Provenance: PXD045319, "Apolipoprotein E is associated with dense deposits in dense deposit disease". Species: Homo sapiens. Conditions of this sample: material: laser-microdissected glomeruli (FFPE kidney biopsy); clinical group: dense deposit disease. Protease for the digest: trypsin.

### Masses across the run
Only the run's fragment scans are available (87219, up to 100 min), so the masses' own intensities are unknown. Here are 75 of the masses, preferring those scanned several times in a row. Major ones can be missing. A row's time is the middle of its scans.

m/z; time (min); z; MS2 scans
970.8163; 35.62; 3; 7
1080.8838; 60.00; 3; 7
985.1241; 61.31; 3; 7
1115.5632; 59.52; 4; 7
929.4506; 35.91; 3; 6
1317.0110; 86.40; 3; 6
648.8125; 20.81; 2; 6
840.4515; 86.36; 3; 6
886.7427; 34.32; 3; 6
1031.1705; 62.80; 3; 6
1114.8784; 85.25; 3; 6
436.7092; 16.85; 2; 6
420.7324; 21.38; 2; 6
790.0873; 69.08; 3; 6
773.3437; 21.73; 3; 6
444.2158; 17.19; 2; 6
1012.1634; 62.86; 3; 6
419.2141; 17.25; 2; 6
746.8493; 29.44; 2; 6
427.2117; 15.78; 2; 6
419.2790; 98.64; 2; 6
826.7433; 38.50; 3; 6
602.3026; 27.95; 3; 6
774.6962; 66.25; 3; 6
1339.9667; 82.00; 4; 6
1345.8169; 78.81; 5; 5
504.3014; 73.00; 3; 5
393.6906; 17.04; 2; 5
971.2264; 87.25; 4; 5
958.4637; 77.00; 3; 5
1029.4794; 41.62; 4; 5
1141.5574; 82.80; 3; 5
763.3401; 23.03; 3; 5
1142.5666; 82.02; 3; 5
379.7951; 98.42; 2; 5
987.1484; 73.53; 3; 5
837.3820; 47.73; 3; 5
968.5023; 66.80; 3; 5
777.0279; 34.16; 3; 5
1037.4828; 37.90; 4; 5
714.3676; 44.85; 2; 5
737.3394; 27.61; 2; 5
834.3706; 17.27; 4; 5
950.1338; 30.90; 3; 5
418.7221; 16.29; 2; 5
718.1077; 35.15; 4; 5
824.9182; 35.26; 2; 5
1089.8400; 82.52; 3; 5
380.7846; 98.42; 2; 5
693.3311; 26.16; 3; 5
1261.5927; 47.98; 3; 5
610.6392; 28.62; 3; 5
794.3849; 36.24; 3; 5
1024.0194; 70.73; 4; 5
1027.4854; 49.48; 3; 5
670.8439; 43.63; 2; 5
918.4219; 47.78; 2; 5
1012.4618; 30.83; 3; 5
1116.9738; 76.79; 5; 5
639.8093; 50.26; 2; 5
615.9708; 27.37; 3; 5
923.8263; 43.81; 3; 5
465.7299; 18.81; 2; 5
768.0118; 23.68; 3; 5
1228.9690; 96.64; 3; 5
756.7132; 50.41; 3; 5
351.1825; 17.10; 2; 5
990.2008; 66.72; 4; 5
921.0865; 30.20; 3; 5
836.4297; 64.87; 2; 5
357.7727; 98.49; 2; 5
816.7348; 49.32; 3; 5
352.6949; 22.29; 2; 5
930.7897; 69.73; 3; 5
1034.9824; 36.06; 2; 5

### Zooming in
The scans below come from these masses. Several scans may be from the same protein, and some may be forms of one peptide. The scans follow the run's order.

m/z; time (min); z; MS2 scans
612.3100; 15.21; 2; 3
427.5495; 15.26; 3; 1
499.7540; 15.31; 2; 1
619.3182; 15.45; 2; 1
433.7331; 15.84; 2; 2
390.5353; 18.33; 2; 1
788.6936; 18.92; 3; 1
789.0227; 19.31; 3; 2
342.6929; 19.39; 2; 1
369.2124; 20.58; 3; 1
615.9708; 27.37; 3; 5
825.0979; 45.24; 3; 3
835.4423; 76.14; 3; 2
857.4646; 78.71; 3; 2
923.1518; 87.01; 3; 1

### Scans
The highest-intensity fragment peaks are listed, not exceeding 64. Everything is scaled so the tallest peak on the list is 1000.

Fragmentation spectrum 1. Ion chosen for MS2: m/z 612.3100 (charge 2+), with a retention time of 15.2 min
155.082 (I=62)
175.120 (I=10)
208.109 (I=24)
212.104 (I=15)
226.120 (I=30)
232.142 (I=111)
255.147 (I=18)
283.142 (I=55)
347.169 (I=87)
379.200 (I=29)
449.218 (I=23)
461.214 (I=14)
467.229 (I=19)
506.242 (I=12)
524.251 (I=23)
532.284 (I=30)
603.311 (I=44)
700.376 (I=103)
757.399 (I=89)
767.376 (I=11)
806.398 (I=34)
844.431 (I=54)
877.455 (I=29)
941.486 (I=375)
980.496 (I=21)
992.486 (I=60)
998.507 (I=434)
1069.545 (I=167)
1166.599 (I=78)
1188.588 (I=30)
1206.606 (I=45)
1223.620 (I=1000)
Match: GPAGPSGPAGKDGR
Conf.: firm, 99%
Lower-ranked matches: none
From: Collagen alpha-2(I) chain (COL1A2, P08123)
Peaks accounted for:
- 155.082: b2
- 175.120: y1
- 208.109: b3-H2O
- 226.120: b3
- 232.142: y2
- 255.147: a4
- 283.142: b4
- 347.169: y3
- 379.200: y8++
- 449.218: b6-H2O
- 467.229: b6
- 506.242: b7-H2O
- 524.251: b7
- 532.284: y5
- 603.311: prec-H2O++
- 700.376: y7
- 757.399: y8
- 844.431: y9
- 877.455: b11
- 941.486: y10
- 980.496: y11-H2O
- 992.486: b12
- 998.507: y11
- 1069.545: y12
- 1166.599: y13
- 1223.620: prec

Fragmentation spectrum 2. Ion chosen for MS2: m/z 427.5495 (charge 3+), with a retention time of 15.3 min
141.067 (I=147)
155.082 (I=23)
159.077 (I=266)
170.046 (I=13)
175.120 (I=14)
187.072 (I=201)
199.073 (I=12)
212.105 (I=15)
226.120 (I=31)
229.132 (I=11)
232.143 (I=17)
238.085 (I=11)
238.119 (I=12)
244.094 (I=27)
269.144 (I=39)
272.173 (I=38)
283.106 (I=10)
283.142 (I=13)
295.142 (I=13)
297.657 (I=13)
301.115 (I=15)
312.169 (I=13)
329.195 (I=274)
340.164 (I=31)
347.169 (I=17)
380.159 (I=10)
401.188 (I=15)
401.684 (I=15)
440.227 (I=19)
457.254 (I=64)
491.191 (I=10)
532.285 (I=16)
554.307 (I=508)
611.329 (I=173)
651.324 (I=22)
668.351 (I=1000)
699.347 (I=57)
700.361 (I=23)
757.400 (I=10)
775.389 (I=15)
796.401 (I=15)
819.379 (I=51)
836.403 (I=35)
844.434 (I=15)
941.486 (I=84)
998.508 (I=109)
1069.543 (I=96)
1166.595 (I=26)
Against scan 1, the neutral mass is about 57.02 Da heavier. Recurring here: that scan's y3, y5, y8, y9, y10, y11, y12 and y13. Shifted by that mass: that scan's b2 to 212.105, b3 to 283.142, b4 to 340.164.
Match: (+57.02)-GPAGPSGPAGKDGR
Conf.: good, 85%
Lower-ranked matches: another sequence or form - speculative, 15%
From: Collagen alpha-2(I) chain (COL1A2, P08123)
Peaks accounted for:
- 175.120: y1
- 212.105: b2
- 229.132: y4-H2O++
- 232.143: y2
- 283.142: b3
- 312.169: a4
- 340.164: b4
- 347.169: y3
- 457.254: y4-H2O
- 532.285: y5
- 757.400: y8
- 844.434: y9
- 941.486: y10
- 998.508: y11
- 1069.543: y12
- 1166.595: y13

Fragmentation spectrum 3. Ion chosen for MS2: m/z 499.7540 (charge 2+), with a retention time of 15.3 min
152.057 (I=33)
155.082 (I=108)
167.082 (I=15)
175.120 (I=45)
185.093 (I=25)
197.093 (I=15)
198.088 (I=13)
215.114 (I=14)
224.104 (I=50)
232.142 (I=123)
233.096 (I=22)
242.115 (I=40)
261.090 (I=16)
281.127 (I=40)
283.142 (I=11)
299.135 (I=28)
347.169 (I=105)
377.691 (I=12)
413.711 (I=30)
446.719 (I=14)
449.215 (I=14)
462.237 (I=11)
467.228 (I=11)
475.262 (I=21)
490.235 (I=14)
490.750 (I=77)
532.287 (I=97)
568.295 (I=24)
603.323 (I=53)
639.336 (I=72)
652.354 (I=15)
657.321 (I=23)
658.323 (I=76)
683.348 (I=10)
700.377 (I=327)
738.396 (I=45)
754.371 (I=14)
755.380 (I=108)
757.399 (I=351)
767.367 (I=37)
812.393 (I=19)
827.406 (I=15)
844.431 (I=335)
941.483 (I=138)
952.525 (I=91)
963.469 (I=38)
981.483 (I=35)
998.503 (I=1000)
Against scan 1, the neutral mass is about 225.11 Da lighter. Recurring here: that scan's y1, y2, y3, y5, y7, y8, y9 and y10. Moved by the same mass: that scan's b6 to 242.115 (b3 here), b7 to 299.135 (b4 here), b12 to 767.367 (b9 here).
Match: GPSGPAGKDGR
Conf.: firm, 99%
Lower-ranked matches: none
From: Collagen alpha-2(I) chain (COL1A2, P08123)
Peaks accounted for:
- 155.082: b2
- 167.082: int PS-H2O
- 175.120: y1
- 185.093: int PS
- 215.114: y2-NH3
- 224.104: b3-H2O
- 232.142: y2
- 242.115: b3
- 281.127: b4-H2O
- 283.142: int GPAG
- 299.135: b4
- 347.169: y3
- 413.711: y9-H2O++
- 449.215: b6-H2O
- 462.237: y10-H2O++
- 467.228: b6
- 475.262: y4
- 490.750: prec-H2O++
- 532.287: y5
- 603.323: y6
- 683.348: y7-NH3
- 700.377: y7
- 757.399: y8
- 767.367: b9
- 827.406: y9-NH3
- 844.431: y9
- 941.483: y10
- 998.503: prec

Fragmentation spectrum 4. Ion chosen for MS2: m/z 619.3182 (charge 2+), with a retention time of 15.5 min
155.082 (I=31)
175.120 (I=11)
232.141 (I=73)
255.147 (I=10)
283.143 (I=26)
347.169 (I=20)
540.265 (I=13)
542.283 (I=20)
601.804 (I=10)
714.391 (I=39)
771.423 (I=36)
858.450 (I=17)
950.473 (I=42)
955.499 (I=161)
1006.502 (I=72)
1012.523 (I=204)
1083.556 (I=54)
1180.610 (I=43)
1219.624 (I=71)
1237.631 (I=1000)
Relative to scan 1, the neutral mass is about 14.02 Da heavier. Recurring here: that scan's b2, b4, y1, y2 and y3. Shifted by that mass: scan 1's b12 to 1006.502, y7 to 714.391, y9 to 858.450, y10 to 955.499, y11 to 1012.523.
Match: GPAGPSGPAGK(+14.02)DGR
Conf.: good, 85%
Lower-ranked matches: another sequence or form - speculative, 15%
From: Collagen alpha-2(I) chain (COL1A2, P08123)
Peaks accounted for:
- 155.082: b2
- 175.120: y1
- 232.141: y2
- 255.147: a4
- 283.143: b4
- 347.169: y3
- 542.283: y12++
- 714.391: y7
- 858.450: y9
- 955.499: y10
- 1006.502: b12
- 1012.523: y11
- 1083.556: y12
- 1180.610: y13
- 1237.631: prec

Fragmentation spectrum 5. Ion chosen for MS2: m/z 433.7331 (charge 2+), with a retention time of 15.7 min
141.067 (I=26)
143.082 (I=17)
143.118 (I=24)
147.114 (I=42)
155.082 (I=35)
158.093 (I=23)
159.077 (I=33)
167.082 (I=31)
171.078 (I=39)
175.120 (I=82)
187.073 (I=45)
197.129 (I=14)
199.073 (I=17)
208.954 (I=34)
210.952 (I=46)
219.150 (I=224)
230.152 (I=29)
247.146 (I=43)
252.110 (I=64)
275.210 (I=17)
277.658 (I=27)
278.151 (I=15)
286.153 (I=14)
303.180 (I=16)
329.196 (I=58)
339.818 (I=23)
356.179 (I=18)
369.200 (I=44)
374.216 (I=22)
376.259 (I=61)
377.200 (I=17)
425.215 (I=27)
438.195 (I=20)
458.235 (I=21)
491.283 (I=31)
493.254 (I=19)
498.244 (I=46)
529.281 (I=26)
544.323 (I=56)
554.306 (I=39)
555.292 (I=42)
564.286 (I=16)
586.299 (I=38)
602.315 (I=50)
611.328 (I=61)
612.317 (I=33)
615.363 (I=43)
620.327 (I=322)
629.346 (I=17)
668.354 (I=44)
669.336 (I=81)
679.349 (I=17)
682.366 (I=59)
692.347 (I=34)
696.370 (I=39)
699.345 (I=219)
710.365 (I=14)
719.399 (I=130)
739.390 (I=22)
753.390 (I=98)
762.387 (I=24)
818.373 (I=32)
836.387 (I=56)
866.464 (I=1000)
Match: GH(+57.02)AGLAGAR
Conf.: speculative, 20%
Lower-ranked matches: (+57.02)-GHAGLAGAR - speculative, 20%; FVEDTKK - speculative, 15%; another sequence or form - tentative, 45%
From: Collagen alpha-2(I) chain (COL1A2, P08123), if the peptide is right
Peaks accounted for (top candidate):
- 158.093: y1-NH3
- 175.120: y1
- 252.110: b2
- 286.153: y3-NH3
- 303.180: y3
- 374.216: y4
- 493.254: b5
- 544.323: y6
- 564.286: b6
- 615.363: y7
- 692.347: b8
- 866.464: prec

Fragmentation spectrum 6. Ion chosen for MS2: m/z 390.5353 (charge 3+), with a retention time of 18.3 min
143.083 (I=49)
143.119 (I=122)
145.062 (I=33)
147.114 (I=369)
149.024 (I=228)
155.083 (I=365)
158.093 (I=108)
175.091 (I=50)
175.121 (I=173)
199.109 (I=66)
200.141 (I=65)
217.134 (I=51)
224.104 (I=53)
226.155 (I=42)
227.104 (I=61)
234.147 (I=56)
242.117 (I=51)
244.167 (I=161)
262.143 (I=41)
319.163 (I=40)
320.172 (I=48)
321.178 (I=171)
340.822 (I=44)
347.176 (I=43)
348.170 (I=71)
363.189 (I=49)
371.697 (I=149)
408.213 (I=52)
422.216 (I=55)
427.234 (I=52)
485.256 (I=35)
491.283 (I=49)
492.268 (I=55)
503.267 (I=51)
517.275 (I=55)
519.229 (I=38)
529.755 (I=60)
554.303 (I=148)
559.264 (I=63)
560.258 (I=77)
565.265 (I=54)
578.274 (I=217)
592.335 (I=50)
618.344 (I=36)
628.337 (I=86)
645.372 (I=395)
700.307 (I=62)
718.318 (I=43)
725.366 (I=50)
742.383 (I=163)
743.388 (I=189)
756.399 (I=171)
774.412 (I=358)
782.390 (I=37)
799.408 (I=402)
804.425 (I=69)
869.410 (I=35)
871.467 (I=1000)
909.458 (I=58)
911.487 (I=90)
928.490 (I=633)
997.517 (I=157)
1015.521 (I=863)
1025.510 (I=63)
Match: GPSGPQ(+0.98)GIRGDK
Conf.: firm, 99%
Lower-ranked matches: none
From: Collagen alpha-2(I) chain (COL1A2, P08123)
Peaks accounted for:
- 145.062: int SG
- 147.114: y1
- 155.083: b2
- 199.109: int PQ(+0.98)-CO
- 224.104: b3-H2O
- 227.104: int PQ(+0.98)
- 242.117: b3
- 262.143: y2
- 319.163: y3
- 427.234: y8-H2O++
- 645.372: y6
- 756.399: y7-H2O
- 774.412: y7
- 871.467: y8
- 928.490: y9
- 997.517: y10-H2O
- 1015.521: y10

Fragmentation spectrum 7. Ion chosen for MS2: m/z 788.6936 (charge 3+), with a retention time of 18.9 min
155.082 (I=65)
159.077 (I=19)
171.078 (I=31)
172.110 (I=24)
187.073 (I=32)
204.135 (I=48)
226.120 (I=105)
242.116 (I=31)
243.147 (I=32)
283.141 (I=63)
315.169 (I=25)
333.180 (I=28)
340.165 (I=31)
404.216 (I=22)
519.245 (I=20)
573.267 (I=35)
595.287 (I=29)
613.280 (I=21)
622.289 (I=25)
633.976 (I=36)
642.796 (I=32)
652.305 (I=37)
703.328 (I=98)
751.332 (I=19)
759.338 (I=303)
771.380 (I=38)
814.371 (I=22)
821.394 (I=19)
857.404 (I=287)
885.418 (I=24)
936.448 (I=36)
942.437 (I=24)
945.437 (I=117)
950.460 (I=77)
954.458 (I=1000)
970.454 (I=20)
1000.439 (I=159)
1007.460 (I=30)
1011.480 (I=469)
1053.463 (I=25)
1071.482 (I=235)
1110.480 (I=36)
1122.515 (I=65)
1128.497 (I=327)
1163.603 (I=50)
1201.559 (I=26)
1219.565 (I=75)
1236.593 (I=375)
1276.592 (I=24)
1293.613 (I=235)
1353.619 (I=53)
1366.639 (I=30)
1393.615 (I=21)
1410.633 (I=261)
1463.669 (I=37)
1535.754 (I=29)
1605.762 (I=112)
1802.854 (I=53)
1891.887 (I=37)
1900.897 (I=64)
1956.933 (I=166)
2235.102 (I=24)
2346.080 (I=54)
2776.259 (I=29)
Match: GESGNKGEPGSAGPQGPPGPSGEEGK
Conf.: firm, 99%
Lower-ranked matches: none
From: Collagen alpha-2(I) chain (COL1A2, P08123)
Peaks accounted for:
- 155.082: int PG
- 159.077: a2
- 187.073: b2
- 204.135: y2
- 226.120: int PQ
- 242.116: int PGS
- 243.147: int NK
- 283.141: int GPQ
- 315.169: y3-H2O
- 333.180: y3
- 340.165: int GPQG
- 519.245: y5
- 573.267: b6
- 613.280: b14++
- 703.328: y7
- 759.338: b8
- 857.404: y9
- 936.448: y10-H2O
- 954.458: y10
- 1000.439: b11
- 1007.460: b23-H2O++
- 1011.480: y11
- 1053.463: b12-H2O
- 1071.482: b12
- 1110.480: b13-H2O
- 1122.515: y12-NH3
- 1128.497: b13
- 1219.565: y13-NH3
- 1236.593: y13
- 1276.592: y14-NH3
- 1293.613: y14
- 1353.619: b15
- 1393.615: b16-NH3
- 1410.633: b16
- 1605.762: y18

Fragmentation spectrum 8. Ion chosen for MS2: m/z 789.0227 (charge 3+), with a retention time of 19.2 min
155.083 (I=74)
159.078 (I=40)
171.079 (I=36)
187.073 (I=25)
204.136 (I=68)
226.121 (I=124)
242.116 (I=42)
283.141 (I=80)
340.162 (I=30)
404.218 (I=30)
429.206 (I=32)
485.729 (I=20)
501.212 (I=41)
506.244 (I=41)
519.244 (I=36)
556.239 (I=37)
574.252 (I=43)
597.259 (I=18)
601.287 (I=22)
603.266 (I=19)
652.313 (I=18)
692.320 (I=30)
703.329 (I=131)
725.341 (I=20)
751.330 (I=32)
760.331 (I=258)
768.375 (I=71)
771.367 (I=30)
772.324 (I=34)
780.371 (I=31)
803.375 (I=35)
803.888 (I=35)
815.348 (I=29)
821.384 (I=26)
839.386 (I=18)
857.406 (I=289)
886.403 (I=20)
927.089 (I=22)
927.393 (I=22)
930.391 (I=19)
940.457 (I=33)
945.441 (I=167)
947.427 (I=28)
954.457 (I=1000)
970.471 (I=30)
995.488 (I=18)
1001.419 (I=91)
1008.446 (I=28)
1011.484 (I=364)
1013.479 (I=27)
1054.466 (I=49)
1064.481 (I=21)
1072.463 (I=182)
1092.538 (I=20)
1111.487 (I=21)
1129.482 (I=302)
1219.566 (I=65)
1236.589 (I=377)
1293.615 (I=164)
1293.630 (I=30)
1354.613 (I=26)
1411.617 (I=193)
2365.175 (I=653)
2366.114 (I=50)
Against scan 7, the neutral mass is about 0.99 Da heavier. Shared peaks include that scan's y2, y5, y7, y9, y10, y11, y13 and y14. Moved by the same mass: scan 7's b6 to 574.252, b11 to 1001.419, b12 to 1072.463, b13 to 1129.482, b16 to 1411.617.
Match: GESGN(+0.98)KGEPGSAGPQGPPGPSGEEGK
Conf.: good, 85%
Lower-ranked matches: another sequence or form - speculative, 15%
From: Collagen alpha-2(I) chain (COL1A2, P08123)
Peaks accounted for:
- 155.083: int PG
- 159.078: a2
- 187.073: b2
- 204.136: y2
- 226.121: int PQ
- 242.116: int PGS
- 283.141: int GPQ
- 340.162: int GPQG
- 429.206: y9++
- 501.212: b11++
- 506.244: y11++
- 519.244: y5
- 556.239: b6-H2O
- 574.252: b6
- 703.329: y7
- 803.375: b18++
- 839.386: y9-H2O
- 857.406: y9
- 954.457: y10
- 1001.419: b11
- 1008.446: b23-NH3++
- 1011.484: y11
- 1072.463: b12
- 1129.482: b13
- 1219.566: y13-NH3
- 1236.589: y13
- 1293.615: y14
- 1411.617: b16

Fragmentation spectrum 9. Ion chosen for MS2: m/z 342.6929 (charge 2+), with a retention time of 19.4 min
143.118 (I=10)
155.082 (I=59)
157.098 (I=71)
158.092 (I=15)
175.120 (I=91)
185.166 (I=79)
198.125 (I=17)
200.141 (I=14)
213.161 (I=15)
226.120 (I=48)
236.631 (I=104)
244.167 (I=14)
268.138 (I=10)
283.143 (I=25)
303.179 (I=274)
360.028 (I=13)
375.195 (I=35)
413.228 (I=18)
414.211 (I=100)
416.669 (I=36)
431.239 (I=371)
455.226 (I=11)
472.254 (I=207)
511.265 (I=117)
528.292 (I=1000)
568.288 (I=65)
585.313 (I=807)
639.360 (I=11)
Match: VGPQGAR
Conf.: firm, 99%
Lower-ranked matches: none
From: Collagen alpha-2(I) chain (COL1A2, P08123)
Peaks accounted for:
- 155.082: int GP
- 157.098: b2
- 158.092: y1-NH3
- 175.120: y1
- 198.125: int PQ-CO
- 226.120: int PQ
- 283.143: int GPQ
- 303.179: y3
- 413.228: y4-H2O
- 414.211: y4-NH3
- 431.239: y4
- 511.265: y5-NH3
- 528.292: y5
- 568.288: y6-NH3
- 585.313: y6

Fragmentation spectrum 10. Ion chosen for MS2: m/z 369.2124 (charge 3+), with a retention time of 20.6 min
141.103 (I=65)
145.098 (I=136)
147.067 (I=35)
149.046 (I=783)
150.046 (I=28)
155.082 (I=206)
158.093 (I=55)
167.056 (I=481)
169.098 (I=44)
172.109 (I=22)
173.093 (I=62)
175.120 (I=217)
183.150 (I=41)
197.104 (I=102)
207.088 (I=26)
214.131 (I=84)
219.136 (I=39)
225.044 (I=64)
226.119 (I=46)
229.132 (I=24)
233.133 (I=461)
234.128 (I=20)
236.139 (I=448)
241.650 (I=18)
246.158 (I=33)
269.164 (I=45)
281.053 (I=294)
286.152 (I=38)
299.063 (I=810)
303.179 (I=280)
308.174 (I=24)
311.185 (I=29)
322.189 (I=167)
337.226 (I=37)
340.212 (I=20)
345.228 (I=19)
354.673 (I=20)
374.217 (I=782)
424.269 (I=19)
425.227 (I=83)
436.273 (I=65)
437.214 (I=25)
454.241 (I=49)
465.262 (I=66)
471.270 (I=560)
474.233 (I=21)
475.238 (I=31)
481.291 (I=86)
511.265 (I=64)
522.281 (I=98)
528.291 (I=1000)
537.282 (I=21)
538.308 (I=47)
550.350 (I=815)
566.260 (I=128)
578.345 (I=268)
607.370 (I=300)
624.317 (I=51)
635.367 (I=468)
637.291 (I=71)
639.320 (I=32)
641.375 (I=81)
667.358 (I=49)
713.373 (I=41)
Match: GRPGPIGPAGAR
Conf.: firm, 99%
Lower-ranked matches: none
From: Collagen alpha-2(I) chain (COL1A2, P08123)
Peaks accounted for:
- 141.103: int PA-CO
- 155.082: int PG
- 158.093: y1-NH3
- 169.098: int PA
- 175.120: y1
- 197.104: b2-NH3
- 214.131: b2
- 226.119: int GPA
- 229.132: y2-NH3
- 233.133: b5++
- 236.139: y5++
- 246.158: y2
- 286.152: y3-NH3
- 303.179: y3
- 311.185: b3
- 374.217: y4
- 454.241: y5-NH3
- 465.262: b5
- 471.270: y5
- 511.265: y6-NH3
- 528.291: y6
- 550.350: a6
- 578.345: b6
- 607.370: a7
- 635.367: b7
- 641.375: y7

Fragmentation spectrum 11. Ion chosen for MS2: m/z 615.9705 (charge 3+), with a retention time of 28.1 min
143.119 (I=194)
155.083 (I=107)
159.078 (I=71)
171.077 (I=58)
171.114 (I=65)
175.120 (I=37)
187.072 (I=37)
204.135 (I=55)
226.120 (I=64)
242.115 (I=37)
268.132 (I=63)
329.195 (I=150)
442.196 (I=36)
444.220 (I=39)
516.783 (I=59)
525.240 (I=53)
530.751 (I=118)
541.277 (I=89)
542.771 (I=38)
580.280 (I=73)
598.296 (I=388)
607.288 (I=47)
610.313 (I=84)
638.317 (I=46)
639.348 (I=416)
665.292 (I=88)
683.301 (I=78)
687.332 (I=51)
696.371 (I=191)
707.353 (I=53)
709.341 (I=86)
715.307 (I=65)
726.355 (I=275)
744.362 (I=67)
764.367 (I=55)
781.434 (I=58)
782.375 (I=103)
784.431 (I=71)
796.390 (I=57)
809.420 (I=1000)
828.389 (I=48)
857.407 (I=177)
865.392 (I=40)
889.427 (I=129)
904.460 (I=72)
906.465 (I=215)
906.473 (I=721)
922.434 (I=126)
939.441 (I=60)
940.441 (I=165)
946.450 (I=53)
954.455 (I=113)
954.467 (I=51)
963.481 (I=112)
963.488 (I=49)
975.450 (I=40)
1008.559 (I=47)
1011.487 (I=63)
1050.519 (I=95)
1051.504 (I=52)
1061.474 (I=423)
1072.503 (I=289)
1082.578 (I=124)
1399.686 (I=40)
Match: TGP(+15.99)P(+15.99)GPSGISGPP(+15.99)GPP(+15.99)GPAGK
Conf.: tentative, 60%
Lower-ranked matches: TGPP(+15.99)GP(+15.99)SGISGPP(+15.99)GPP(+15.99)GPAGK - speculative, 5%; another sequence or form - speculative, 35%
The peaks do not settle the modification site.
From: Collagen alpha-2(I) chain (COL1A2, P08123), if the peptide is right
Peaks accounted for (top candidate):
- 159.078: b2
- 204.135: y2
- 226.120: int GPA
- 242.115: int GPS
- 268.132: int P(+15.99)GP
- 442.196: b5
- 639.348: y7
- 665.292: b8-H2O
- 683.301: b8
- 696.371: y8
- 796.390: b9
- 809.420: y9
- 906.465: y10
- 922.434: b11-H2O
- 940.441: b11
- 963.488: y11
- 1050.519: y12

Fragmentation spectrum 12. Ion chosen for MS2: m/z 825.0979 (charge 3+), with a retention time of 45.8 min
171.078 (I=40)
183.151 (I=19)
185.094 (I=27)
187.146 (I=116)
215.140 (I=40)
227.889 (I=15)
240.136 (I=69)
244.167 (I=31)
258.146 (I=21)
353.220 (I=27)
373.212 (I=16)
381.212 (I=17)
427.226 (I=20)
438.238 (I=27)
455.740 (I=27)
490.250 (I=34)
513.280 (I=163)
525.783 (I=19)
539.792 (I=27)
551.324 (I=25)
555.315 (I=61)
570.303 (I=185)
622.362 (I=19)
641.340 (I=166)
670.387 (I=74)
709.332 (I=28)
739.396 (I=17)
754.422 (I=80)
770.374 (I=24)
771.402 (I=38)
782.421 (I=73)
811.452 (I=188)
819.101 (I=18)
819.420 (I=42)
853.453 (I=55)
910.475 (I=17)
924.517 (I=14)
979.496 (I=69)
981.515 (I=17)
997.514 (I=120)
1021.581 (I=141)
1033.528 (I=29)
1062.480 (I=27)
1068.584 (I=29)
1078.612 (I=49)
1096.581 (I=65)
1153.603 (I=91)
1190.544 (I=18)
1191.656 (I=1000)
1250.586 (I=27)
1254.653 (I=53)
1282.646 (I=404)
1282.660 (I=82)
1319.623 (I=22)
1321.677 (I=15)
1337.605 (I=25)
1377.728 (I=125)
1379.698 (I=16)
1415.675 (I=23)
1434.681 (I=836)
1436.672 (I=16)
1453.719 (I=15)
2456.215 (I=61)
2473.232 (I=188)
Match: GERGLP(+15.99)GVAGAVGEP(+15.99)GP(+15.99)LGIAGPP(+15.99)GAR
Conf.: speculative, 35%
Lower-ranked matches: another sequence or form - fair, 65%
From: Collagen alpha-2(I) chain (COL1A2, P08123), if the peptide is right
Peaks accounted for:
- 427.226: b9++
- 455.740: b10++
- 513.280: b5
- 570.303: y6
- 641.340: y7
- 754.422: y8
- 782.421: b8
- 811.452: y9
- 819.101: prec-H2O+++
- 819.420: prec-NH3+++
- 853.453: b9
- 910.475: b10
- 924.517: y10
- 981.515: b11
- 1379.698: b15

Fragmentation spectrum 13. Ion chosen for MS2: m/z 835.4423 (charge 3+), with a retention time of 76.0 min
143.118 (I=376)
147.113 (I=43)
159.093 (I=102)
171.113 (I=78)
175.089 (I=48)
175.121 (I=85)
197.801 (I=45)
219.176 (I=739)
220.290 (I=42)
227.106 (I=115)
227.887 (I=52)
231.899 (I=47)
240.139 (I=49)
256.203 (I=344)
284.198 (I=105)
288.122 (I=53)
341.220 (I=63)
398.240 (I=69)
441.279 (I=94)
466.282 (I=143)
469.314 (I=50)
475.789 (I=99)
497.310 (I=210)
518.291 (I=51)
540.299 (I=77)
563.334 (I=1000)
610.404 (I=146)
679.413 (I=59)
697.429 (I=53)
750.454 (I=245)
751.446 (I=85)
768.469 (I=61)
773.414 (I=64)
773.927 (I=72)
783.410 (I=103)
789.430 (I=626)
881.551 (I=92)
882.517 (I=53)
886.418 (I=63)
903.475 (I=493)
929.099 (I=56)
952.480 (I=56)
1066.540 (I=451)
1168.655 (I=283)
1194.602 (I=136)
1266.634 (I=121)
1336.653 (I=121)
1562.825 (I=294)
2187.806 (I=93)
Match: (+57.02)-ILGGVISAISEAAAQYNPEPPPPR
Conf.: good, 85%
Lower-ranked matches: another sequence or form - speculative, 15%
From: Calpain small subunit 1 (CAPNS1, P04632)
Peaks accounted for:
- 143.118: a1
- 171.113: b1
- 175.121: y1
- 227.106: int PE
- 256.203: a2
- 284.198: b2
- 288.122: int SEA
- 341.220: b3
- 398.240: b4
- 466.282: y4
- 469.314: a5
- 497.310: b5
- 563.334: y5
- 610.404: b6
- 679.413: b7-H2O
- 697.429: b7
- 750.454: b8-H2O
- 768.469: b8
- 789.430: y7
- 881.551: b9
- 903.475: y8
- 1066.540: y9
- 1168.655: b12
- 1194.602: y10
- 1336.653: y12

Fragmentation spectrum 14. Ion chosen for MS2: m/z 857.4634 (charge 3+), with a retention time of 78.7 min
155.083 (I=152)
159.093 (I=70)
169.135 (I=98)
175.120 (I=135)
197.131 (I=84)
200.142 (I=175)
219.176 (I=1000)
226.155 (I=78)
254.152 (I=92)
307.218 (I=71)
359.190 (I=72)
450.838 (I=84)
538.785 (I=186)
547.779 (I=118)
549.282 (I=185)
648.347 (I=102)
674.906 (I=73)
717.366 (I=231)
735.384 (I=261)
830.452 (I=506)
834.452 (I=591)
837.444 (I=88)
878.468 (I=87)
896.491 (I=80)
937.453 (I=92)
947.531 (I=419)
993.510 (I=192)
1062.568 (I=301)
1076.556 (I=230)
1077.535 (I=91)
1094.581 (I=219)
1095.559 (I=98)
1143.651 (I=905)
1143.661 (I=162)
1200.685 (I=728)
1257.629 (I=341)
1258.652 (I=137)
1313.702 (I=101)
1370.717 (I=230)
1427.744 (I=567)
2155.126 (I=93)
Match: (+57.02)-FRENLIYTYIGPVLVSVNPYR
Conf.: speculative, 35%
Lower-ranked matches: FRE(+57.02)NLIYTYIGPVLVSVNPYR - speculative, 10%; another sequence or form - tentative, 55%
The peaks do not settle the modification site.
From: Unconventional myosin-Ic (MYO1C, O00159), if the peptide is right
Peaks accounted for (top candidate):
- 155.083: int GP
- 169.135: int PV-CO
- 175.120: y1
- 197.131: int PV
- 254.152: int GPV
- 359.190: b5++
- 538.785: b8-H2O++
- 547.779: b8++
- 549.282: y4
- 648.347: y5
- 717.366: b5
- 735.384: y6
- 830.452: b6
- 834.452: y7
- 947.531: y8
- 993.510: b7
- 1076.556: b8-H2O
- 1077.535: b8-NH3
- 1094.581: b8
- 1143.651: y10
- 1200.685: y11
- 1257.629: b9
- 1370.717: b10
- 1427.744: b11

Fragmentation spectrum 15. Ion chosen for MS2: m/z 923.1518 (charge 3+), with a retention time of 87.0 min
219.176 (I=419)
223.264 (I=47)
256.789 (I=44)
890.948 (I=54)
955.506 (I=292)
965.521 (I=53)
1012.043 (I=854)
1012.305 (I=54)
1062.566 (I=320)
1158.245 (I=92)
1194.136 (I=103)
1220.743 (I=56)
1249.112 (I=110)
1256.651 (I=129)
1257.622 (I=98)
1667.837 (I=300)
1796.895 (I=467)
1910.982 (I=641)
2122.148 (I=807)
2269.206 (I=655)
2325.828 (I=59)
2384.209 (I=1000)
Match: VGVQDFVLLENFTSEAAFIENLRR
Conf.: good, 90%
Lower-ranked matches: none
From: Unconventional myosin-Ic (MYO1C, O00159)
Peaks accounted for:
- 955.506: y16++
- 1012.043: y17++
- 1256.651: y21++
- 1667.837: y14
- 1796.895: y15
- 2122.148: y18
- 2269.206: y19
- 2384.209: y20

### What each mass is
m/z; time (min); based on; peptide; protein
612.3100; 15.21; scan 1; GPAGPSGPAGKDGR; COL1A2
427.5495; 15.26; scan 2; (+57.02)-GPAGPSGPAGKDGR; COL1A2
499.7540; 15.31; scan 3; GPSGPAGKDGR; COL1A2
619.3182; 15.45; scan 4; GPAGPSGPAGK(+14.02)DGR; COL1A2
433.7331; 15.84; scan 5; GH(+57.02)AGLAGAR (only a guess); COL1A2, if the peptide is right
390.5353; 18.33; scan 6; GPSGPQ(+0.98)GIRGDK; COL1A2
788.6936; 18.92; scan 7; GESGNKGEPGSAGPQGPPGPSGEEGK; COL1A2
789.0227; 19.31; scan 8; GESGN(+0.98)KGEPGSAGPQGPPGPSGEEGK; COL1A2
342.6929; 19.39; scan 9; VGPQGAR; COL1A2
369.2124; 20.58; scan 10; GRPGPIGPAGAR; COL1A2
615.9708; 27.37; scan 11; TGP(+15.99)P(+15.99)GPSGISGPP(+15.99)GPP(+15.99)GPAGK (uncertain); COL1A2, if the peptide is right
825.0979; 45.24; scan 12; GERGLP(+15.99)GVAGAVGEP(+15.99)GP(+15.99)LGIAGPP(+15.99)GAR (only a guess); COL1A2, if the peptide is right
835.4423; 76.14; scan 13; (+57.02)-ILGGVISAISEAAAQYNPEPPPPR; CAPNS1
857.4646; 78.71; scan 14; (+57.02)-FRENLIYTYIGPVLVSVNPYR (only a guess); MYO1C, if the peptide is right
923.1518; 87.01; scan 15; VGVQDFVLLENFTSEAAFIENLRR; MYO1C

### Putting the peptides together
- Scans 1, 2, 3, 4, 6, 7, 8, 9 and 10: 6 peptides of Collagen alpha-2(I) chain (COL1A2, P08123). These scans cover residues 159-165, 355-380, 475-486, 997-1008 and 1054-1067 of its 1366 residues. Scans 5, 11 and 12 may belong here too.